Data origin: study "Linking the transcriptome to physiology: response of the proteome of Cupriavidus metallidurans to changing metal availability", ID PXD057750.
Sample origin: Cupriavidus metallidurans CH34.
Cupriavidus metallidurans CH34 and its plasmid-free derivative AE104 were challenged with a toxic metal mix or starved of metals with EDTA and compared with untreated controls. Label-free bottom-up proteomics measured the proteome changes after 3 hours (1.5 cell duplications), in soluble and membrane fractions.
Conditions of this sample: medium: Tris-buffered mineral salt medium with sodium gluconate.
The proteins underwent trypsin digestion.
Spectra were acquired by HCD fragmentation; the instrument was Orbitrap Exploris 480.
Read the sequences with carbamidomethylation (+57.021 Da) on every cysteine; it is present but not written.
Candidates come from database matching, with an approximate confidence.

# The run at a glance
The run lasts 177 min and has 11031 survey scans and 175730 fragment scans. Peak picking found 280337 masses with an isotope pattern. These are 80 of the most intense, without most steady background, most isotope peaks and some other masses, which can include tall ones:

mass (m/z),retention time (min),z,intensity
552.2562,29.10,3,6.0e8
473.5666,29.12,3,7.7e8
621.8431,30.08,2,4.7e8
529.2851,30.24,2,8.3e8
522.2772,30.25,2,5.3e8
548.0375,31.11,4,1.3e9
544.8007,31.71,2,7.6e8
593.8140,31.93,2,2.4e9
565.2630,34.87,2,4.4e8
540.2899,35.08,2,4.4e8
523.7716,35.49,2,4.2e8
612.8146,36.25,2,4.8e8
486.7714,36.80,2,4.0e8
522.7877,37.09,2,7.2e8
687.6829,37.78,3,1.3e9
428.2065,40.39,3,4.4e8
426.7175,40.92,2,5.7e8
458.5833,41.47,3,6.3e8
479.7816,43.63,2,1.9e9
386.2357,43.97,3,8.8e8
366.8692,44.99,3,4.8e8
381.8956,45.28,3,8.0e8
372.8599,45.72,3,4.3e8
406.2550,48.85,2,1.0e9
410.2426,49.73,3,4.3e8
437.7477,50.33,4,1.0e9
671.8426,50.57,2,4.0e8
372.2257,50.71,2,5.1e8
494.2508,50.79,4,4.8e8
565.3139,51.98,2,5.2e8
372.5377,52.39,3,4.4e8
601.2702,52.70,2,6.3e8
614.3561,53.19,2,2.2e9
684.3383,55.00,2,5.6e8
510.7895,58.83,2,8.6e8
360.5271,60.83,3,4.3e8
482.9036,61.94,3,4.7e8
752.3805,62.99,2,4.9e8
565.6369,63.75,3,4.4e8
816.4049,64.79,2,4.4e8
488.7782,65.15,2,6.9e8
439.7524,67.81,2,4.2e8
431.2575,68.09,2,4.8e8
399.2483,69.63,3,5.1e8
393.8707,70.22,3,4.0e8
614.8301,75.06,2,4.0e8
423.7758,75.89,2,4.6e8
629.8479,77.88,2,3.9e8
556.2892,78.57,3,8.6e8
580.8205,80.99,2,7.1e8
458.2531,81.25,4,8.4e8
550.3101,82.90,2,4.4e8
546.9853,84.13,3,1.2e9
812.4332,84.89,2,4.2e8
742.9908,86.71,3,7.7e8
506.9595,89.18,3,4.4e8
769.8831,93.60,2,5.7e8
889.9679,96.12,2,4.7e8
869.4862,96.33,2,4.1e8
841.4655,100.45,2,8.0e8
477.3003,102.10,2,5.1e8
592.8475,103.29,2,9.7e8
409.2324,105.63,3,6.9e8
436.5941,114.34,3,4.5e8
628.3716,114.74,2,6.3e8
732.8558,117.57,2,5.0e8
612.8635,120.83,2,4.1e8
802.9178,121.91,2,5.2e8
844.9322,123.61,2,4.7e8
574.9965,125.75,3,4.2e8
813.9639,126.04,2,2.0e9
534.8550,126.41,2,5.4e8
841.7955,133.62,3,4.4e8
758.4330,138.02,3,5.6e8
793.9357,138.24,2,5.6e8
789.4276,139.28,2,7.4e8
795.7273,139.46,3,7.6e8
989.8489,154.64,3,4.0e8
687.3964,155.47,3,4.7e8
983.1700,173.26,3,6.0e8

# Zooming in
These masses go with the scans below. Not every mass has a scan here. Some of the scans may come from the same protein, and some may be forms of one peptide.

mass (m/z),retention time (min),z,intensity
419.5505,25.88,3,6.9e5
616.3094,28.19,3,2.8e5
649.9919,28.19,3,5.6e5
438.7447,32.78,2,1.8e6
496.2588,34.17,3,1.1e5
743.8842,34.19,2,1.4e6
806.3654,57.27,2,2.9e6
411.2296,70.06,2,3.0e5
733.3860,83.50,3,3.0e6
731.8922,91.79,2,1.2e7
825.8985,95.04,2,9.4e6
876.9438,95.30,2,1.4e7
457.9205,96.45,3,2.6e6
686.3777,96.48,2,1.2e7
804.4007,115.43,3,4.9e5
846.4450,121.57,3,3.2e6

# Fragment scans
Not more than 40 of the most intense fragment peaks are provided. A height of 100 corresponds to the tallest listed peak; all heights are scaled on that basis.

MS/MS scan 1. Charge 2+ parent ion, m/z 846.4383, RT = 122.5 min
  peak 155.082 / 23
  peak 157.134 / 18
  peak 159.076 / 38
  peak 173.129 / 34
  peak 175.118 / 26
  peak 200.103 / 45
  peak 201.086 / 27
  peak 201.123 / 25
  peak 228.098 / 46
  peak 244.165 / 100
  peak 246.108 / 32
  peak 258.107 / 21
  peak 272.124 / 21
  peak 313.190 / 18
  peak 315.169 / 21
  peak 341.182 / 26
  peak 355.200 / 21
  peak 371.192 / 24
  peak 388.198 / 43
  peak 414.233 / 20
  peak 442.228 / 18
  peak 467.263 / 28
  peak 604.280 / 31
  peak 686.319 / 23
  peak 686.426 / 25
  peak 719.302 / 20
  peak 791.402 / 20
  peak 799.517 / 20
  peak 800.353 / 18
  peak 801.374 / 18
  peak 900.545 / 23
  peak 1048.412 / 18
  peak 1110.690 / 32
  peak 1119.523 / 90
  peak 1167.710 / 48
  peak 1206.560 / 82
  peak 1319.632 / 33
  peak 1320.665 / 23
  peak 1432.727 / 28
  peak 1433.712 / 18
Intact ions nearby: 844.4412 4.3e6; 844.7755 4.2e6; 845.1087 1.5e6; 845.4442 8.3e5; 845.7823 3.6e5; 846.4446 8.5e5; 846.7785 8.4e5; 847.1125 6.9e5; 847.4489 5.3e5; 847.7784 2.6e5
Leading candidate: DDFM[Oxidation]GPLTISPTLIR
Posterior probability: 90%
Protein: Peptidase M20 dimerisation domain-containing protein (Rmet_4890, Q1LDM4)
Marked peaks:
- 175.118: y1
- 686.426: y6
- 799.517: y7
- 900.545: y8
- 1110.690: y10
- 1167.710: y11

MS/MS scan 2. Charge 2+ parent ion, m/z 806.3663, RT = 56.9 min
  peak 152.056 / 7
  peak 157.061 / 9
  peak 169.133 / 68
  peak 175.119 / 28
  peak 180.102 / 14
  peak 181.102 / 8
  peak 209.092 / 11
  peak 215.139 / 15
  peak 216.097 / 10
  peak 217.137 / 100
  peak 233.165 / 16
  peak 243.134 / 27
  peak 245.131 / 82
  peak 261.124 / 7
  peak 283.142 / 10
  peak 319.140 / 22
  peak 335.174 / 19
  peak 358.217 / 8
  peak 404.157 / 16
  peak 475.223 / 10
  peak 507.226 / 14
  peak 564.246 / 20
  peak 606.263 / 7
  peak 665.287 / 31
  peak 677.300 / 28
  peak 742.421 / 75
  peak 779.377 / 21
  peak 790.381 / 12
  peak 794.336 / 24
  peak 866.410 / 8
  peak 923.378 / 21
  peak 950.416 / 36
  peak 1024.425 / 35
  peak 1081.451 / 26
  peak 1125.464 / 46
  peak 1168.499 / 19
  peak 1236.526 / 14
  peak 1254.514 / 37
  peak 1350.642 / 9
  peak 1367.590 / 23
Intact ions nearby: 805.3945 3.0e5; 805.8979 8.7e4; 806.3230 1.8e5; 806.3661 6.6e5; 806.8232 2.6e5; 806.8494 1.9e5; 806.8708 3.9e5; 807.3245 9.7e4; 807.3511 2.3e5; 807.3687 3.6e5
Leading candidate: LMIETTEETGGDGMK
Posterior probability: 99%
Protein: Peptidase M20 dimerisation domain-containing protein (Rmet_4890, Q1LDM4)
Marked peaks:
- 215.139: int(IE-CO)
- 216.097: int(TGG)
- 217.137: a2
- 243.134: int(IE)
- 245.131: b2
- 261.124: y2-NH3
- 335.174: y3
- 358.217: b3
- 507.226: y5
- 564.246: y6
- 665.287: y7
- 794.336: y8
- 923.378: y9
- 1024.425: y10
- 1125.464: y11
- 1254.514: y12
- 1367.590: y13
Probable second peptide in the scan: EPGCSMCLAMNADR (2+, m/z 806.32): y1 175.119, y4 475.223, y5 606.263, y6 677.300, y8 950.416, y9 1081.451

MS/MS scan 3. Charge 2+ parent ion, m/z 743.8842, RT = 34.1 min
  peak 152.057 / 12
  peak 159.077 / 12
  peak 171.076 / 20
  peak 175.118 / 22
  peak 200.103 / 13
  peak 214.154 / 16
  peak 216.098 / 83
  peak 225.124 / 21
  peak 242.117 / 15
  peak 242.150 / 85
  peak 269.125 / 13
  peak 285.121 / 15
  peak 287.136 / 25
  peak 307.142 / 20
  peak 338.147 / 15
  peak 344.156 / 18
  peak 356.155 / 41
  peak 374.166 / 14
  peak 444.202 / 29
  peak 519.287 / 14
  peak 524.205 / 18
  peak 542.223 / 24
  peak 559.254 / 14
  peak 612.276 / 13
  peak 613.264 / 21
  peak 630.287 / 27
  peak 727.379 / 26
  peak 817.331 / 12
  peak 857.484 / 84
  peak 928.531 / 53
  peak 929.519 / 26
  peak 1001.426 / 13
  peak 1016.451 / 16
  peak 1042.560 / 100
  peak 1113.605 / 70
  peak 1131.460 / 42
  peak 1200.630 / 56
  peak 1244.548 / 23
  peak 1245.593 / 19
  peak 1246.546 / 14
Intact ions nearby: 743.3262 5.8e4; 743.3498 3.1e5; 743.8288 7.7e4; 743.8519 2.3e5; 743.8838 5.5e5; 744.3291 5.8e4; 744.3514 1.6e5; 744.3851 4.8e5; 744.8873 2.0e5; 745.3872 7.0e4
Leading candidate: SGAASANAIPQTATAR
Posterior probability: 99%
Protein: Peptidase M20 dimerisation domain-containing protein (Rmet_4890, Q1LDM4)
Marked peaks:
- 159.077: int(AS)
- 175.118: y1
- 200.103: int(GAA)
- 216.098: b3
- 269.125: b4-H2O
- 287.136: b4
- 344.156: int(ASAN)
- 356.155: b5-H2O
- 374.166: b5
- 519.287: y5
- 542.223: b7-NH3
- 559.254: b7
- 612.276: b8-H2O
- 613.264: b8-NH3
- 630.287: b8
- 727.379: y7-NH3
- 857.484: y8
- 928.531: y9
- 1042.560: y10
- 1113.605: y11
- 1200.630: y12

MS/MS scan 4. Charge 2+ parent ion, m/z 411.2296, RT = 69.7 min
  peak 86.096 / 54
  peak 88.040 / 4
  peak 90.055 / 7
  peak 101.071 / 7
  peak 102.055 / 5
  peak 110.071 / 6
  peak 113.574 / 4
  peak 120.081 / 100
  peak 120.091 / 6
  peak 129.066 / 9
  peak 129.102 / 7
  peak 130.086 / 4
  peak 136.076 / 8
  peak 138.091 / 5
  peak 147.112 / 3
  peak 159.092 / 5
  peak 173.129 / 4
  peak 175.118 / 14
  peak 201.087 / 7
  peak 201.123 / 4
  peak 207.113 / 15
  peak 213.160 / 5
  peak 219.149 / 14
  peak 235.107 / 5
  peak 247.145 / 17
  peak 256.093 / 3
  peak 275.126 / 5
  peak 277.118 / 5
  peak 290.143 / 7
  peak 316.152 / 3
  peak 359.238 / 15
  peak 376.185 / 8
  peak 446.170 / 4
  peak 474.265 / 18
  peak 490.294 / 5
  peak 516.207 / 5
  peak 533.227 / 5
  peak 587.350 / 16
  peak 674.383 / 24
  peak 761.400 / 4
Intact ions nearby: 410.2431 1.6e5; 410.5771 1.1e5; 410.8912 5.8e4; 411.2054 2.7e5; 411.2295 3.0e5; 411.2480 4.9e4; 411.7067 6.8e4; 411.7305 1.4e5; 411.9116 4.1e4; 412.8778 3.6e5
Leading candidate: FSIDIAR
Posterior probability: 85%
Protein: Peptidase M20 dimerisation domain-containing protein (Rmet_4890, Q1LDM4)
Marked peaks:
- 86.096: imm. L/I
- 88.040: imm. D
- 120.081: imm. F
- 173.129: int(SI-CO)
- 175.118: y1
- 201.123: int(SI)
- 207.113: a2
- 235.107: b2
- 316.152: int(SID)
- 359.238: y3
- 474.265: y4
- 587.350: y5
- 674.383: y6

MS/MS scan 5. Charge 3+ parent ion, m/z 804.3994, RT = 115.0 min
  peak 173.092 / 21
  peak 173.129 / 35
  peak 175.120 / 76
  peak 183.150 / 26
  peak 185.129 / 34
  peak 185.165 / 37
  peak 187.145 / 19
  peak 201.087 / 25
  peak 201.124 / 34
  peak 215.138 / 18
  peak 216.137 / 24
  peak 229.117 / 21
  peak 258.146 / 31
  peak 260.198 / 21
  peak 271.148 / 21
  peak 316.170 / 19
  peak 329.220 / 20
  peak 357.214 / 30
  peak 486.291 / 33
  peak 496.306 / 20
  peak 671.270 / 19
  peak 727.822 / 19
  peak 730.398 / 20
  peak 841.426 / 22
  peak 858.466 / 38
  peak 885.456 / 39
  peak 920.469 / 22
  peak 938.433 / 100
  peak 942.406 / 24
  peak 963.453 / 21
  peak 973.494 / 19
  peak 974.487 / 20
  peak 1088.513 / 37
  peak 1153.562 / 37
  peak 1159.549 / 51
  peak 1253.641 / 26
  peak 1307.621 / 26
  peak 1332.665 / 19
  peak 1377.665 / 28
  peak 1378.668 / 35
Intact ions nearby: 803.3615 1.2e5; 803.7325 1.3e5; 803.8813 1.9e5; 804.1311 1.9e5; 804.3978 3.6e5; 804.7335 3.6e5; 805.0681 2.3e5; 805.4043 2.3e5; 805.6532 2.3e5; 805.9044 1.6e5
Leading candidate: LAMFLQSSGVAFADN[Deamidated]QYAHAIR
Posterior probability: 90%
Protein: Peptidase M20 dimerisation domain-containing protein (Rmet_4890, Q1LDM4)
Marked peaks:
- 175.120: y1
- 185.129: b2
- 316.170: b3
- 496.306: y4
- 730.398: y6
- 841.426: y7-NH3
- 858.466: y7
- 973.494: y8
- 1088.513: y9
- 1159.549: y10
- 1377.665: y12
- 1378.668: y12 iso1

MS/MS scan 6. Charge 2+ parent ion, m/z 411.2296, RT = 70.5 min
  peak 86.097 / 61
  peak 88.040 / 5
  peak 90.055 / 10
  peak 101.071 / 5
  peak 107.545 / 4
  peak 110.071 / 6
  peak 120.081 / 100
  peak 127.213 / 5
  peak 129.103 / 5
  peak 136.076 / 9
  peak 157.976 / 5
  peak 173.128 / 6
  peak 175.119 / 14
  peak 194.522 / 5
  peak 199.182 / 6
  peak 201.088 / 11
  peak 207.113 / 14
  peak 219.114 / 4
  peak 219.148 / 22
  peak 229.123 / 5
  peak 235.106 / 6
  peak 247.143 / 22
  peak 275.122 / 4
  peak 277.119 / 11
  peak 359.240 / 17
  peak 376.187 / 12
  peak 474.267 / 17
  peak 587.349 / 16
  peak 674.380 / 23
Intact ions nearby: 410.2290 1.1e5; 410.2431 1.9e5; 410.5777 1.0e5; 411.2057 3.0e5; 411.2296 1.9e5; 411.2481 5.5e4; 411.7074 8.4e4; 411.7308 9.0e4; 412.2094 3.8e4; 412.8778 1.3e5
Same precursor as scan 4. The peaks in common include that scan's b2, y1, y3, y4, y5 and y6.
Leading candidate: FSIDIAR
Posterior probability: 90%
Protein: Peptidase M20 dimerisation domain-containing protein (Rmet_4890, Q1LDM4)
Marked peaks:
- 86.097: imm. L/I
- 88.040: imm. D
- 120.081: imm. F
- 175.119: y1
- 207.113: a2
- 229.123: y4-NH3^2
- 235.106: b2
- 359.240: y3
- 474.267: y4
- 587.349: y5
- 674.380: y6

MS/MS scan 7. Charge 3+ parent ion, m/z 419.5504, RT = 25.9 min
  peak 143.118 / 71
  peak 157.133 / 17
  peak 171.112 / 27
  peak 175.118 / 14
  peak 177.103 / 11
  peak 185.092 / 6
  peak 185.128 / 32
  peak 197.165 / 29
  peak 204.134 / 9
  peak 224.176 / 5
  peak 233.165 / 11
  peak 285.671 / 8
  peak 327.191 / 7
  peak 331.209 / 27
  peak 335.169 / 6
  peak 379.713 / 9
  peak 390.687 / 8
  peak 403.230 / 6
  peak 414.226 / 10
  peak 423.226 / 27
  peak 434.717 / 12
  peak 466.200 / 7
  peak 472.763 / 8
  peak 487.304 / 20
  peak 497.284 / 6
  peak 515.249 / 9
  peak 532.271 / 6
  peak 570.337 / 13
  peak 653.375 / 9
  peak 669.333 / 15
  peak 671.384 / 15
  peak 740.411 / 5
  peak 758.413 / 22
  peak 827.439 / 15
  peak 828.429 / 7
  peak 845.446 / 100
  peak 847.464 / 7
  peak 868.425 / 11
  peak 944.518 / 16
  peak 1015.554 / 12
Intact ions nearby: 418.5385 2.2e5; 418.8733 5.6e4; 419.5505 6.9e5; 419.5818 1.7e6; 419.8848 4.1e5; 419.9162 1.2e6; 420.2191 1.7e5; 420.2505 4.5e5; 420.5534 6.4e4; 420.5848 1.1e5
Leading candidate: AGFIAQHEAQGK
Posterior probability: 90%
Protein: Peptidase M20 dimerisation domain-containing protein (Rmet_4890, Q1LDM4)
Marked peaks:
- 204.134: y2
- 335.169: y6^2
- 390.687: y7-NH3^2
- 403.230: y4
- 434.717: y8^2
- 515.249: y5-NH3
- 532.271: y5
- 669.333: y6
- 868.425: y8

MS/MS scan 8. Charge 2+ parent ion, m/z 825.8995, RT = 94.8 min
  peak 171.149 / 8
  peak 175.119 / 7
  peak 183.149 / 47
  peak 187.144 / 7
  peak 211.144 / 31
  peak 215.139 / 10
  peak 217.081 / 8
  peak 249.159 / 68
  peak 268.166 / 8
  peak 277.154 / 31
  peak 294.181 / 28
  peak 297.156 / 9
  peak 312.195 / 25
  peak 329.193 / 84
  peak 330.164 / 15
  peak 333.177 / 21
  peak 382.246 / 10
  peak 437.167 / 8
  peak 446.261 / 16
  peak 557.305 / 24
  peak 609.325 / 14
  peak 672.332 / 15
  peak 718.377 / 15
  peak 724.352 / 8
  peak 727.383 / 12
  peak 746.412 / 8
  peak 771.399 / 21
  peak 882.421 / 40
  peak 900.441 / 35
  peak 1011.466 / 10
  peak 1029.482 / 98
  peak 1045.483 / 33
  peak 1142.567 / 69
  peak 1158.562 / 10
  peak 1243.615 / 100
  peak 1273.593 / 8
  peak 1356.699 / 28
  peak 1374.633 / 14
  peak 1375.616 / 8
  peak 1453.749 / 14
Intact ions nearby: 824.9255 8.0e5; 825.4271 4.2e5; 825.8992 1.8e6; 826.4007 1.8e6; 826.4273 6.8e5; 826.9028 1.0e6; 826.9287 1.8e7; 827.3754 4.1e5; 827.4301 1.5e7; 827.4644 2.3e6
Leading candidate: YLTDLYGTDYLGEK
Posterior probability: 99%
Protein: Peptidase M20 dimerisation domain-containing protein (Rmet_4890, Q1LDM4)
Marked peaks:
- 249.159: a2
- 277.154: b2
- 330.164: int(LTD)
- 333.177: y3
- 437.167: int(YGTD)
- 446.261: y4
- 609.325: y5
- 724.352: y6
- 882.421: y8
- 1045.483: y9
- 1158.562: y10
- 1273.593: y11
- 1374.633: y12

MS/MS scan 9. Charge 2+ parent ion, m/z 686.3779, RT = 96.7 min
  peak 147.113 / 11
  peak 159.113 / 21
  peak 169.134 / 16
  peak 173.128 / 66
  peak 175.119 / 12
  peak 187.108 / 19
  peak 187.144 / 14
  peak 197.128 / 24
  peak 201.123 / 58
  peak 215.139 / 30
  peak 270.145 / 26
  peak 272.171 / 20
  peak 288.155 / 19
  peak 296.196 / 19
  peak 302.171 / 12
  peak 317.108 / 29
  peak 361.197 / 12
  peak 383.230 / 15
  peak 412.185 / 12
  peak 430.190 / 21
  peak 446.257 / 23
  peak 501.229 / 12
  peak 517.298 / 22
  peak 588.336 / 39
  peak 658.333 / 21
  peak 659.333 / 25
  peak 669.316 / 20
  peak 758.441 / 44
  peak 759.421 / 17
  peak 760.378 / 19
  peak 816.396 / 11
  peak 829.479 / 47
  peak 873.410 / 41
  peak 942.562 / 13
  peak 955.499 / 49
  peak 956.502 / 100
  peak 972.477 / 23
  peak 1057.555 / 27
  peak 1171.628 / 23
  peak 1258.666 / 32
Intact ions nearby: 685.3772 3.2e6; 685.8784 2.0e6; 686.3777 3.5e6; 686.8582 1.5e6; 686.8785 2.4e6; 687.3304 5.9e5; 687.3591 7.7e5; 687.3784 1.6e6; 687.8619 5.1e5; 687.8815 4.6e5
Leading candidate: ISGGDLAAVAAGLEK
Posterior probability: 99%
Protein: Peptidase M20 dimerisation domain-containing protein (Rmet_4890, Q1LDM4)
Marked peaks:
- 147.113: y1
- 173.128: a2
- 201.123: b2
- 317.108: int(SGGD)
- 412.185: b5-H2O
- 430.190: b5
- 446.257: y4
- 517.298: y5
- 588.336: y6
- 758.441: y8
- 829.479: y9
- 942.562: y10
- 1171.628: y13
- 1258.666: y14

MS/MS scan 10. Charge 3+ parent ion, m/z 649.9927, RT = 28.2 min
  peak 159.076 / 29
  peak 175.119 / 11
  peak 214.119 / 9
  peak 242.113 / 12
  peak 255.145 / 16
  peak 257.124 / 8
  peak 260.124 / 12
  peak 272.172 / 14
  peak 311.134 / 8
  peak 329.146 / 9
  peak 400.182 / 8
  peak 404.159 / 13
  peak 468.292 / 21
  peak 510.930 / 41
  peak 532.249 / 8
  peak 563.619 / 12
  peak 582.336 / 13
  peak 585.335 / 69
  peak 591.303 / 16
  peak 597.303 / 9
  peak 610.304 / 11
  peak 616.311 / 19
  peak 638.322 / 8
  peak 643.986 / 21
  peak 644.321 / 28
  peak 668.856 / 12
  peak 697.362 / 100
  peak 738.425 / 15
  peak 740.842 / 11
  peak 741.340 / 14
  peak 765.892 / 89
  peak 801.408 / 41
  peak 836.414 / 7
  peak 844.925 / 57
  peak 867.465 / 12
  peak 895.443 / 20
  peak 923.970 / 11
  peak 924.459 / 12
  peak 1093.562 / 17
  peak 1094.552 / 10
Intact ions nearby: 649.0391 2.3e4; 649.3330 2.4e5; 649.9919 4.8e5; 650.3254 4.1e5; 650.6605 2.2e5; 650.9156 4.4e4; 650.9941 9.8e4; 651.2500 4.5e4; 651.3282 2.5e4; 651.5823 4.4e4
Leading candidate: TGTSAHGSRPEEGVNPVPR
Posterior probability: 99%
Protein: Peptidase M20 dimerisation domain-containing protein (Rmet_4890, Q1LDM4)
Marked peaks:
- 159.076: b2
- 175.119: y1
- 214.119: int(VN)
- 242.113: b3-H2O
- 255.145: y2-NH3
- 260.124: b3
- 272.172: y2
- 329.146: b4-H2O
- 400.182: b5-H2O
- 468.292: y4
- 532.249: b11-H2O^2
- 563.619: y16^3
- 582.336: y5
- 597.303: y17^3
- 616.311: y18^3
- 643.986: p-H2O^3
- 644.321: p-NH3^3
- 668.856: y12^2
- 697.362: y13^2
- 738.425: y7
- 740.842: b15^2
- 741.340: b15^2 iso1
- 765.892: y14^2
- 801.408: y15^2
- 836.414: y16-NH3^2
- 844.925: y16^2
- 867.465: y8
- 895.443: y17^2
- 1093.562: y10

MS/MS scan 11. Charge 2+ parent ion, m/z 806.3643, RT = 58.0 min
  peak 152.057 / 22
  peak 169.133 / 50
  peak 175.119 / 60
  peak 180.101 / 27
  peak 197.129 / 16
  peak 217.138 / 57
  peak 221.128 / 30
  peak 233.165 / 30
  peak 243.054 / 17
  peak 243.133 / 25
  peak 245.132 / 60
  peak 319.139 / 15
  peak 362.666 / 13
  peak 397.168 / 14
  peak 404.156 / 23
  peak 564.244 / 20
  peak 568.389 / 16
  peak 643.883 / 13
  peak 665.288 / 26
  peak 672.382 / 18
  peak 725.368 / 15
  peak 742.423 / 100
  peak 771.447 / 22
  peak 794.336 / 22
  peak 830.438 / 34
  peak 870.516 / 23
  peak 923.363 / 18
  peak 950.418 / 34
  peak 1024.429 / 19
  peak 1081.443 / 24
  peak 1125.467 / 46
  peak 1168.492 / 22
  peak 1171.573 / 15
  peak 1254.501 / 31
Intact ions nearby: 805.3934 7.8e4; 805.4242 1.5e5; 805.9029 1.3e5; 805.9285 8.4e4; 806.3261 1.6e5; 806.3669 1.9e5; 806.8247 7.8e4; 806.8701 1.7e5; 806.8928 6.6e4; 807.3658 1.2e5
Same precursor as scan 2. Recurring here: scan 2's b2, y6, y7, y8, y9, y10, y11 and y12.
Leading candidate: LMIETTEETGGDGMK
Posterior probability: 99%
Protein: Peptidase M20 dimerisation domain-containing protein (Rmet_4890, Q1LDM4)
Marked peaks:
- 217.138: a2
- 245.132: b2
- 564.244: y6
- 665.288: y7
- 794.336: y8
- 923.363: y9
- 1024.429: y10
- 1125.467: y11
- 1254.501: y12

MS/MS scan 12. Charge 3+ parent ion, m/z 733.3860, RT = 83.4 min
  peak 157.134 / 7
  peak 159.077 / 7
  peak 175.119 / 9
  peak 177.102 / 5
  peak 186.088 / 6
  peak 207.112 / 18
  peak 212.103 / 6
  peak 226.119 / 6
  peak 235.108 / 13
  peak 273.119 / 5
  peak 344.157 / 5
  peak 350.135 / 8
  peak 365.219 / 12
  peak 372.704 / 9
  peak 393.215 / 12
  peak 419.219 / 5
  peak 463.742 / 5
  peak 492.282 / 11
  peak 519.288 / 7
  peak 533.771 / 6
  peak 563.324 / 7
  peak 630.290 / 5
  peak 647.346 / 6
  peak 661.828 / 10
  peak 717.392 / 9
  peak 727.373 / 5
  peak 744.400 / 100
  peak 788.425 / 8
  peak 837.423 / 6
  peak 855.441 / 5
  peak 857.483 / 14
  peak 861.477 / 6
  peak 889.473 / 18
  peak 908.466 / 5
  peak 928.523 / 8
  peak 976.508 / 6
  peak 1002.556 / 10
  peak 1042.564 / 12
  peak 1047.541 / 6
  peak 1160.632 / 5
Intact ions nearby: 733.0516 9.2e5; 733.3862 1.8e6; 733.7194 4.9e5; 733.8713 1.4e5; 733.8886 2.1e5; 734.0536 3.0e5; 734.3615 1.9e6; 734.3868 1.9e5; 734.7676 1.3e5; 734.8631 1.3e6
Leading candidate: QPAIVAMSGAASANAIPQTATAR as its M+1 isotope
Posterior probability: 90%
Protein: Peptidase M20 dimerisation domain-containing protein (Rmet_4890, Q1LDM4)
Marked peaks:
- 159.077: int(AS)
- 175.119: y1
- 186.088: int(AN)
- 226.119: b2
- 273.119: int(SAN)
- 344.157: int(ASAN)
- 372.704: y7^2
- 393.215: b4-NH3
- 492.282: b5-NH3
- 519.288: y5
- 563.324: b6-NH3
- 647.346: y6
- 727.373: p-NH3^3
- 744.400: y7
- 837.423: b9-H2O
- 855.441: b9
- 857.483: y8
- 908.466: b10-H2O
- 928.523: y9
- 1042.564: y10

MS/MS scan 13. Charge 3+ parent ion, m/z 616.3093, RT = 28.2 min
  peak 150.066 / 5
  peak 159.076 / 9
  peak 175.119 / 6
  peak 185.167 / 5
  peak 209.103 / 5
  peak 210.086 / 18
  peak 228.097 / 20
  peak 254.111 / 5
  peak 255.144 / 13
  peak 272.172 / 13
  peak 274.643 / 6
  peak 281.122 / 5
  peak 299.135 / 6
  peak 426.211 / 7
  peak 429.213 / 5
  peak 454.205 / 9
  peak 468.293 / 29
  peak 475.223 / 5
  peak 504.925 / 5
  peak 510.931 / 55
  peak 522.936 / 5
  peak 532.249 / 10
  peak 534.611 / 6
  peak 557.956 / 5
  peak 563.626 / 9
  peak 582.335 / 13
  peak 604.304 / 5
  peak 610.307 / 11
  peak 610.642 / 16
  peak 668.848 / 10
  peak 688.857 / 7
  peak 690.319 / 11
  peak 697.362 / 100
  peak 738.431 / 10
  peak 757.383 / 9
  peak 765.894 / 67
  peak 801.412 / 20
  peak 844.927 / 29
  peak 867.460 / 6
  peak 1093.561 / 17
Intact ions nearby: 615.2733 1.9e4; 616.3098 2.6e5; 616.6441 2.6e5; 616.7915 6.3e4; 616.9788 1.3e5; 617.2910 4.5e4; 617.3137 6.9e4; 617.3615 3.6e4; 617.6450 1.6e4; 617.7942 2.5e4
Compared with scan 10, the neutral mass is about 101.05 Da lighter. The two peak together, so the shorter may have broken off the longer in the ion source. The peaks in common include that scan's y7, y8, y10, y12^2, y13^2, y14^2, y15^2 and y16^2. Moved by the same mass, divided by the ion's charge: that scan's b3 to 159.076 (b2 here), b15^2 to 690.319 (b14^2 here).
Leading candidate: GTSAHGSRPEEGVNPVPR
Posterior probability: 99%
Protein: Peptidase M20 dimerisation domain-containing protein (Rmet_4890, Q1LDM4)
Marked peaks:
- 159.076: b2
- 175.119: y1
- 209.103: int(AH)
- 228.097: b3-H2O
- 255.144: y2-NH3
- 272.172: y2
- 299.135: b4-H2O
- 426.211: b9^2
- 454.205: b5
- 468.293: y4
- 534.611: y15^3
- 582.335: y5
- 610.307: p-H2O^3
- 610.642: p-H2O^3 iso1
- 668.848: y12^2
- 688.857: y13-NH3^2
- 690.319: b14^2
- 697.362: y13^2
- 738.431: y7
- 757.383: y14-NH3^2
- 765.894: y14^2
- 801.412: y15^2
- 844.927: y16^2
- 867.460: y8
- 1093.561: y10

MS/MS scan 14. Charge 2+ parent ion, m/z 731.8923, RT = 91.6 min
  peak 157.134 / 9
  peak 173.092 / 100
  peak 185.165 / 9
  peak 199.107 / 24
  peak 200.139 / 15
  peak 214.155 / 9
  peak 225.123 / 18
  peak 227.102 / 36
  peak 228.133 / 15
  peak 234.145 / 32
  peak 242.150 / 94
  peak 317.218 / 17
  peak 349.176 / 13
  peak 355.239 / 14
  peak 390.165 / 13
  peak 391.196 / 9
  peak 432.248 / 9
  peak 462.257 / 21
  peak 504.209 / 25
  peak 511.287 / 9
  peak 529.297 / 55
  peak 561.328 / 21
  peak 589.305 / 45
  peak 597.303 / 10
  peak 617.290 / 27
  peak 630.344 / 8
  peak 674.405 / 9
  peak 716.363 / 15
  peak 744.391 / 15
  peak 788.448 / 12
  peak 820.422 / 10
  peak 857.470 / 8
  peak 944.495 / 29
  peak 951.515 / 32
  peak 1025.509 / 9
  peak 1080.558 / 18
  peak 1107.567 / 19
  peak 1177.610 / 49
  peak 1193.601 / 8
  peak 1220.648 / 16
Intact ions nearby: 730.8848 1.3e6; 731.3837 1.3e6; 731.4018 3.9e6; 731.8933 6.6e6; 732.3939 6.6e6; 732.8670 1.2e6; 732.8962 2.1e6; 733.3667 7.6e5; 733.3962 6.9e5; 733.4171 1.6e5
Leading candidate: TALPEYNIVLDSK
Posterior probability: 99%
Protein: Peptidase M20 dimerisation domain-containing protein (Rmet_4890, Q1LDM4)
Marked peaks:
- 173.092: b2
- 234.145: y2
- 349.176: y3
- 390.165: int(PEY)
- 391.196: int(YNI)
- 462.257: y4
- 504.209: int(PEYN)
- 561.328: y5
- 589.305: y10^2
- 617.290: int(PEYNI)
- 674.405: y6
- 716.363: int(PEYNIV)
- 788.448: y7
- 951.515: y8
- 1080.558: y9
- 1177.610: y10

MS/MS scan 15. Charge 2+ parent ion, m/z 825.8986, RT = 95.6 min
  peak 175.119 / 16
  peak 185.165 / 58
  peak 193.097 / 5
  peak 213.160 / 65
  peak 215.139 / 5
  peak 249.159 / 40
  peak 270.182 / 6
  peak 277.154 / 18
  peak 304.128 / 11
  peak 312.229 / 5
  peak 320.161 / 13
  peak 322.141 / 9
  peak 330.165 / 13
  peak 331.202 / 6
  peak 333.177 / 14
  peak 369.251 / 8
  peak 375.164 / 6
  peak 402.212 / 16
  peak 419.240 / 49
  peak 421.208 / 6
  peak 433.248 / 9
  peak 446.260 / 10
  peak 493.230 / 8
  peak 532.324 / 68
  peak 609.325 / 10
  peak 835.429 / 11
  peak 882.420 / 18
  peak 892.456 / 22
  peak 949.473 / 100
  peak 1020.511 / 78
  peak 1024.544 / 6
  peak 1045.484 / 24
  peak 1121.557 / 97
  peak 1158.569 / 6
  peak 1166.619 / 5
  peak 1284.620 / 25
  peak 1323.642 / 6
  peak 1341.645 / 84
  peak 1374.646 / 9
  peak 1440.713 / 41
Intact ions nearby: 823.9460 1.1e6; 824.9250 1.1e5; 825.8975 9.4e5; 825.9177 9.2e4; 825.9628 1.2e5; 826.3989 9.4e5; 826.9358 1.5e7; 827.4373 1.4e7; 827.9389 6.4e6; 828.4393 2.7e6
Same precursor as scan 8. Shared peaks include that scan's b2, y3, y4, y5, y8, y9, y10 and y12.
Leading candidate: YLTDLYGTDYLGEK
Posterior probability: 99%
Protein: Peptidase M20 dimerisation domain-containing protein (Rmet_4890, Q1LDM4)
Marked peaks:
- 249.159: a2
- 277.154: b2
- 333.177: y3
- 446.260: y4
- 493.230: b4
- 609.325: y5
- 882.420: y8
- 1045.484: y9
- 1158.569: y10
- 1374.646: y12

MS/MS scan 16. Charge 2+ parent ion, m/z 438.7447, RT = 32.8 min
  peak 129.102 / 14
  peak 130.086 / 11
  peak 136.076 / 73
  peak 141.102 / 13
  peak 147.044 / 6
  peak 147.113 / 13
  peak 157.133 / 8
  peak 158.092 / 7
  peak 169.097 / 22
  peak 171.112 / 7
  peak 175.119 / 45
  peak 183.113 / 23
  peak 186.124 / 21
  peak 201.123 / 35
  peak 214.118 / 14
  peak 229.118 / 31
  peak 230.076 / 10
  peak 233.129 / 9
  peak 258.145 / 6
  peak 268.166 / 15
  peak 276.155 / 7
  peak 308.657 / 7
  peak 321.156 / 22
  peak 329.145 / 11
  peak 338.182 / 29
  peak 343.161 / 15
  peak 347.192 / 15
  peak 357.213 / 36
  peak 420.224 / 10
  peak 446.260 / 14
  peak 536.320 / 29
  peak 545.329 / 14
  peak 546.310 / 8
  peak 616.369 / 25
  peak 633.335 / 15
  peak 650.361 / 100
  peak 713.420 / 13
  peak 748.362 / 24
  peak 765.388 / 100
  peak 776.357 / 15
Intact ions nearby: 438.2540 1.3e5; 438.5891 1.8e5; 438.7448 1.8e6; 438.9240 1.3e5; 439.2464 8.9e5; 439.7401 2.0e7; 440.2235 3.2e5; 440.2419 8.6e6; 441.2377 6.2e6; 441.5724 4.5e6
Leading candidate: YPAVVAEK
Posterior probability: 99%
Protein: Peptidase M20 dimerisation domain-containing protein (Rmet_4890, Q1LDM4)
Marked peaks:
- 129.102: y1-H2O
- 130.086: y1-NH3
- 136.076: imm. Y
- 147.113: y1
- 233.129: a2
- 258.145: y2-H2O
- 268.166: int(PAV)
- 276.155: y2
- 347.192: y3
- 357.213: y7^2
- 446.260: y4
- 545.329: y5
- 616.369: y6
- 713.420: y7
Probable second peptide in the scan: LDNVVYR (2+, m/z 439.74): y1 175.119, b2 229.118, y2 338.182, b3 343.161, y4 536.320, y5 650.361, y6 765.388

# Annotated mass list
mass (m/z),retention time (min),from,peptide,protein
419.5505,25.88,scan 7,AGFIAQHEAQGK,Peptidase M20 dimerisation domain-containing protein (Q1LDM4)
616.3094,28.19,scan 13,GTSAHGSRPEEGVNPVPR,Peptidase M20 dimerisation domain-containing protein (Q1LDM4)
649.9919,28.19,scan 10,TGTSAHGSRPEEGVNPVPR,Peptidase M20 dimerisation domain-containing protein (Q1LDM4)
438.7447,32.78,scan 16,YPAVVAEK,Peptidase M20 dimerisation domain-containing protein (Q1LDM4)
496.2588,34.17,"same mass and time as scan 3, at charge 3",SGAASANAIPQTATAR,Peptidase M20 dimerisation domain-containing protein (Q1LDM4)
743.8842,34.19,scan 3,SGAASANAIPQTATAR,Peptidase M20 dimerisation domain-containing protein (Q1LDM4)
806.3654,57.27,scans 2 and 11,LMIETTEETGGDGMK,Peptidase M20 dimerisation domain-containing protein (Q1LDM4)
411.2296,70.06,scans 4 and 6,FSIDIAR,Peptidase M20 dimerisation domain-containing protein (Q1LDM4)
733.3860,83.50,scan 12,QPAIVAMSGAASANAIPQTATAR as its M+1 isotope,Peptidase M20 dimerisation domain-containing protein (Q1LDM4)
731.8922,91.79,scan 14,TALPEYNIVLDSK,Peptidase M20 dimerisation domain-containing protein (Q1LDM4)
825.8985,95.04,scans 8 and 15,YLTDLYGTDYLGEK,Peptidase M20 dimerisation domain-containing protein (Q1LDM4)
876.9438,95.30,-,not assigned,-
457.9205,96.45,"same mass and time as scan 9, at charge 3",ISGGDLAAVAAGLEK,Peptidase M20 dimerisation domain-containing protein (Q1LDM4)
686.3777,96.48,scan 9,ISGGDLAAVAAGLEK,Peptidase M20 dimerisation domain-containing protein (Q1LDM4)
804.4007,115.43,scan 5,LAMFLQSSGVAFADN[Deamidated]QYAHAIR,Peptidase M20 dimerisation domain-containing protein (Q1LDM4)
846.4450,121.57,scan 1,DDFM[Oxidation]GPLTISPTLIR,Peptidase M20 dimerisation domain-containing protein (Q1LDM4)

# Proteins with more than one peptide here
- Scans 1, 2, 3, 4, 5, 6, 7, 8, 9, 10, 11, 12, 13, 14, 15 and 16: 13 peptides of Peptidase M20 dimerisation domain-containing protein (Rmet_4890, Q1LDM4). These scans cover residues 238-252, 258-278, 296-333, 336-354, 364-418 and 425-439 of its 579 residues.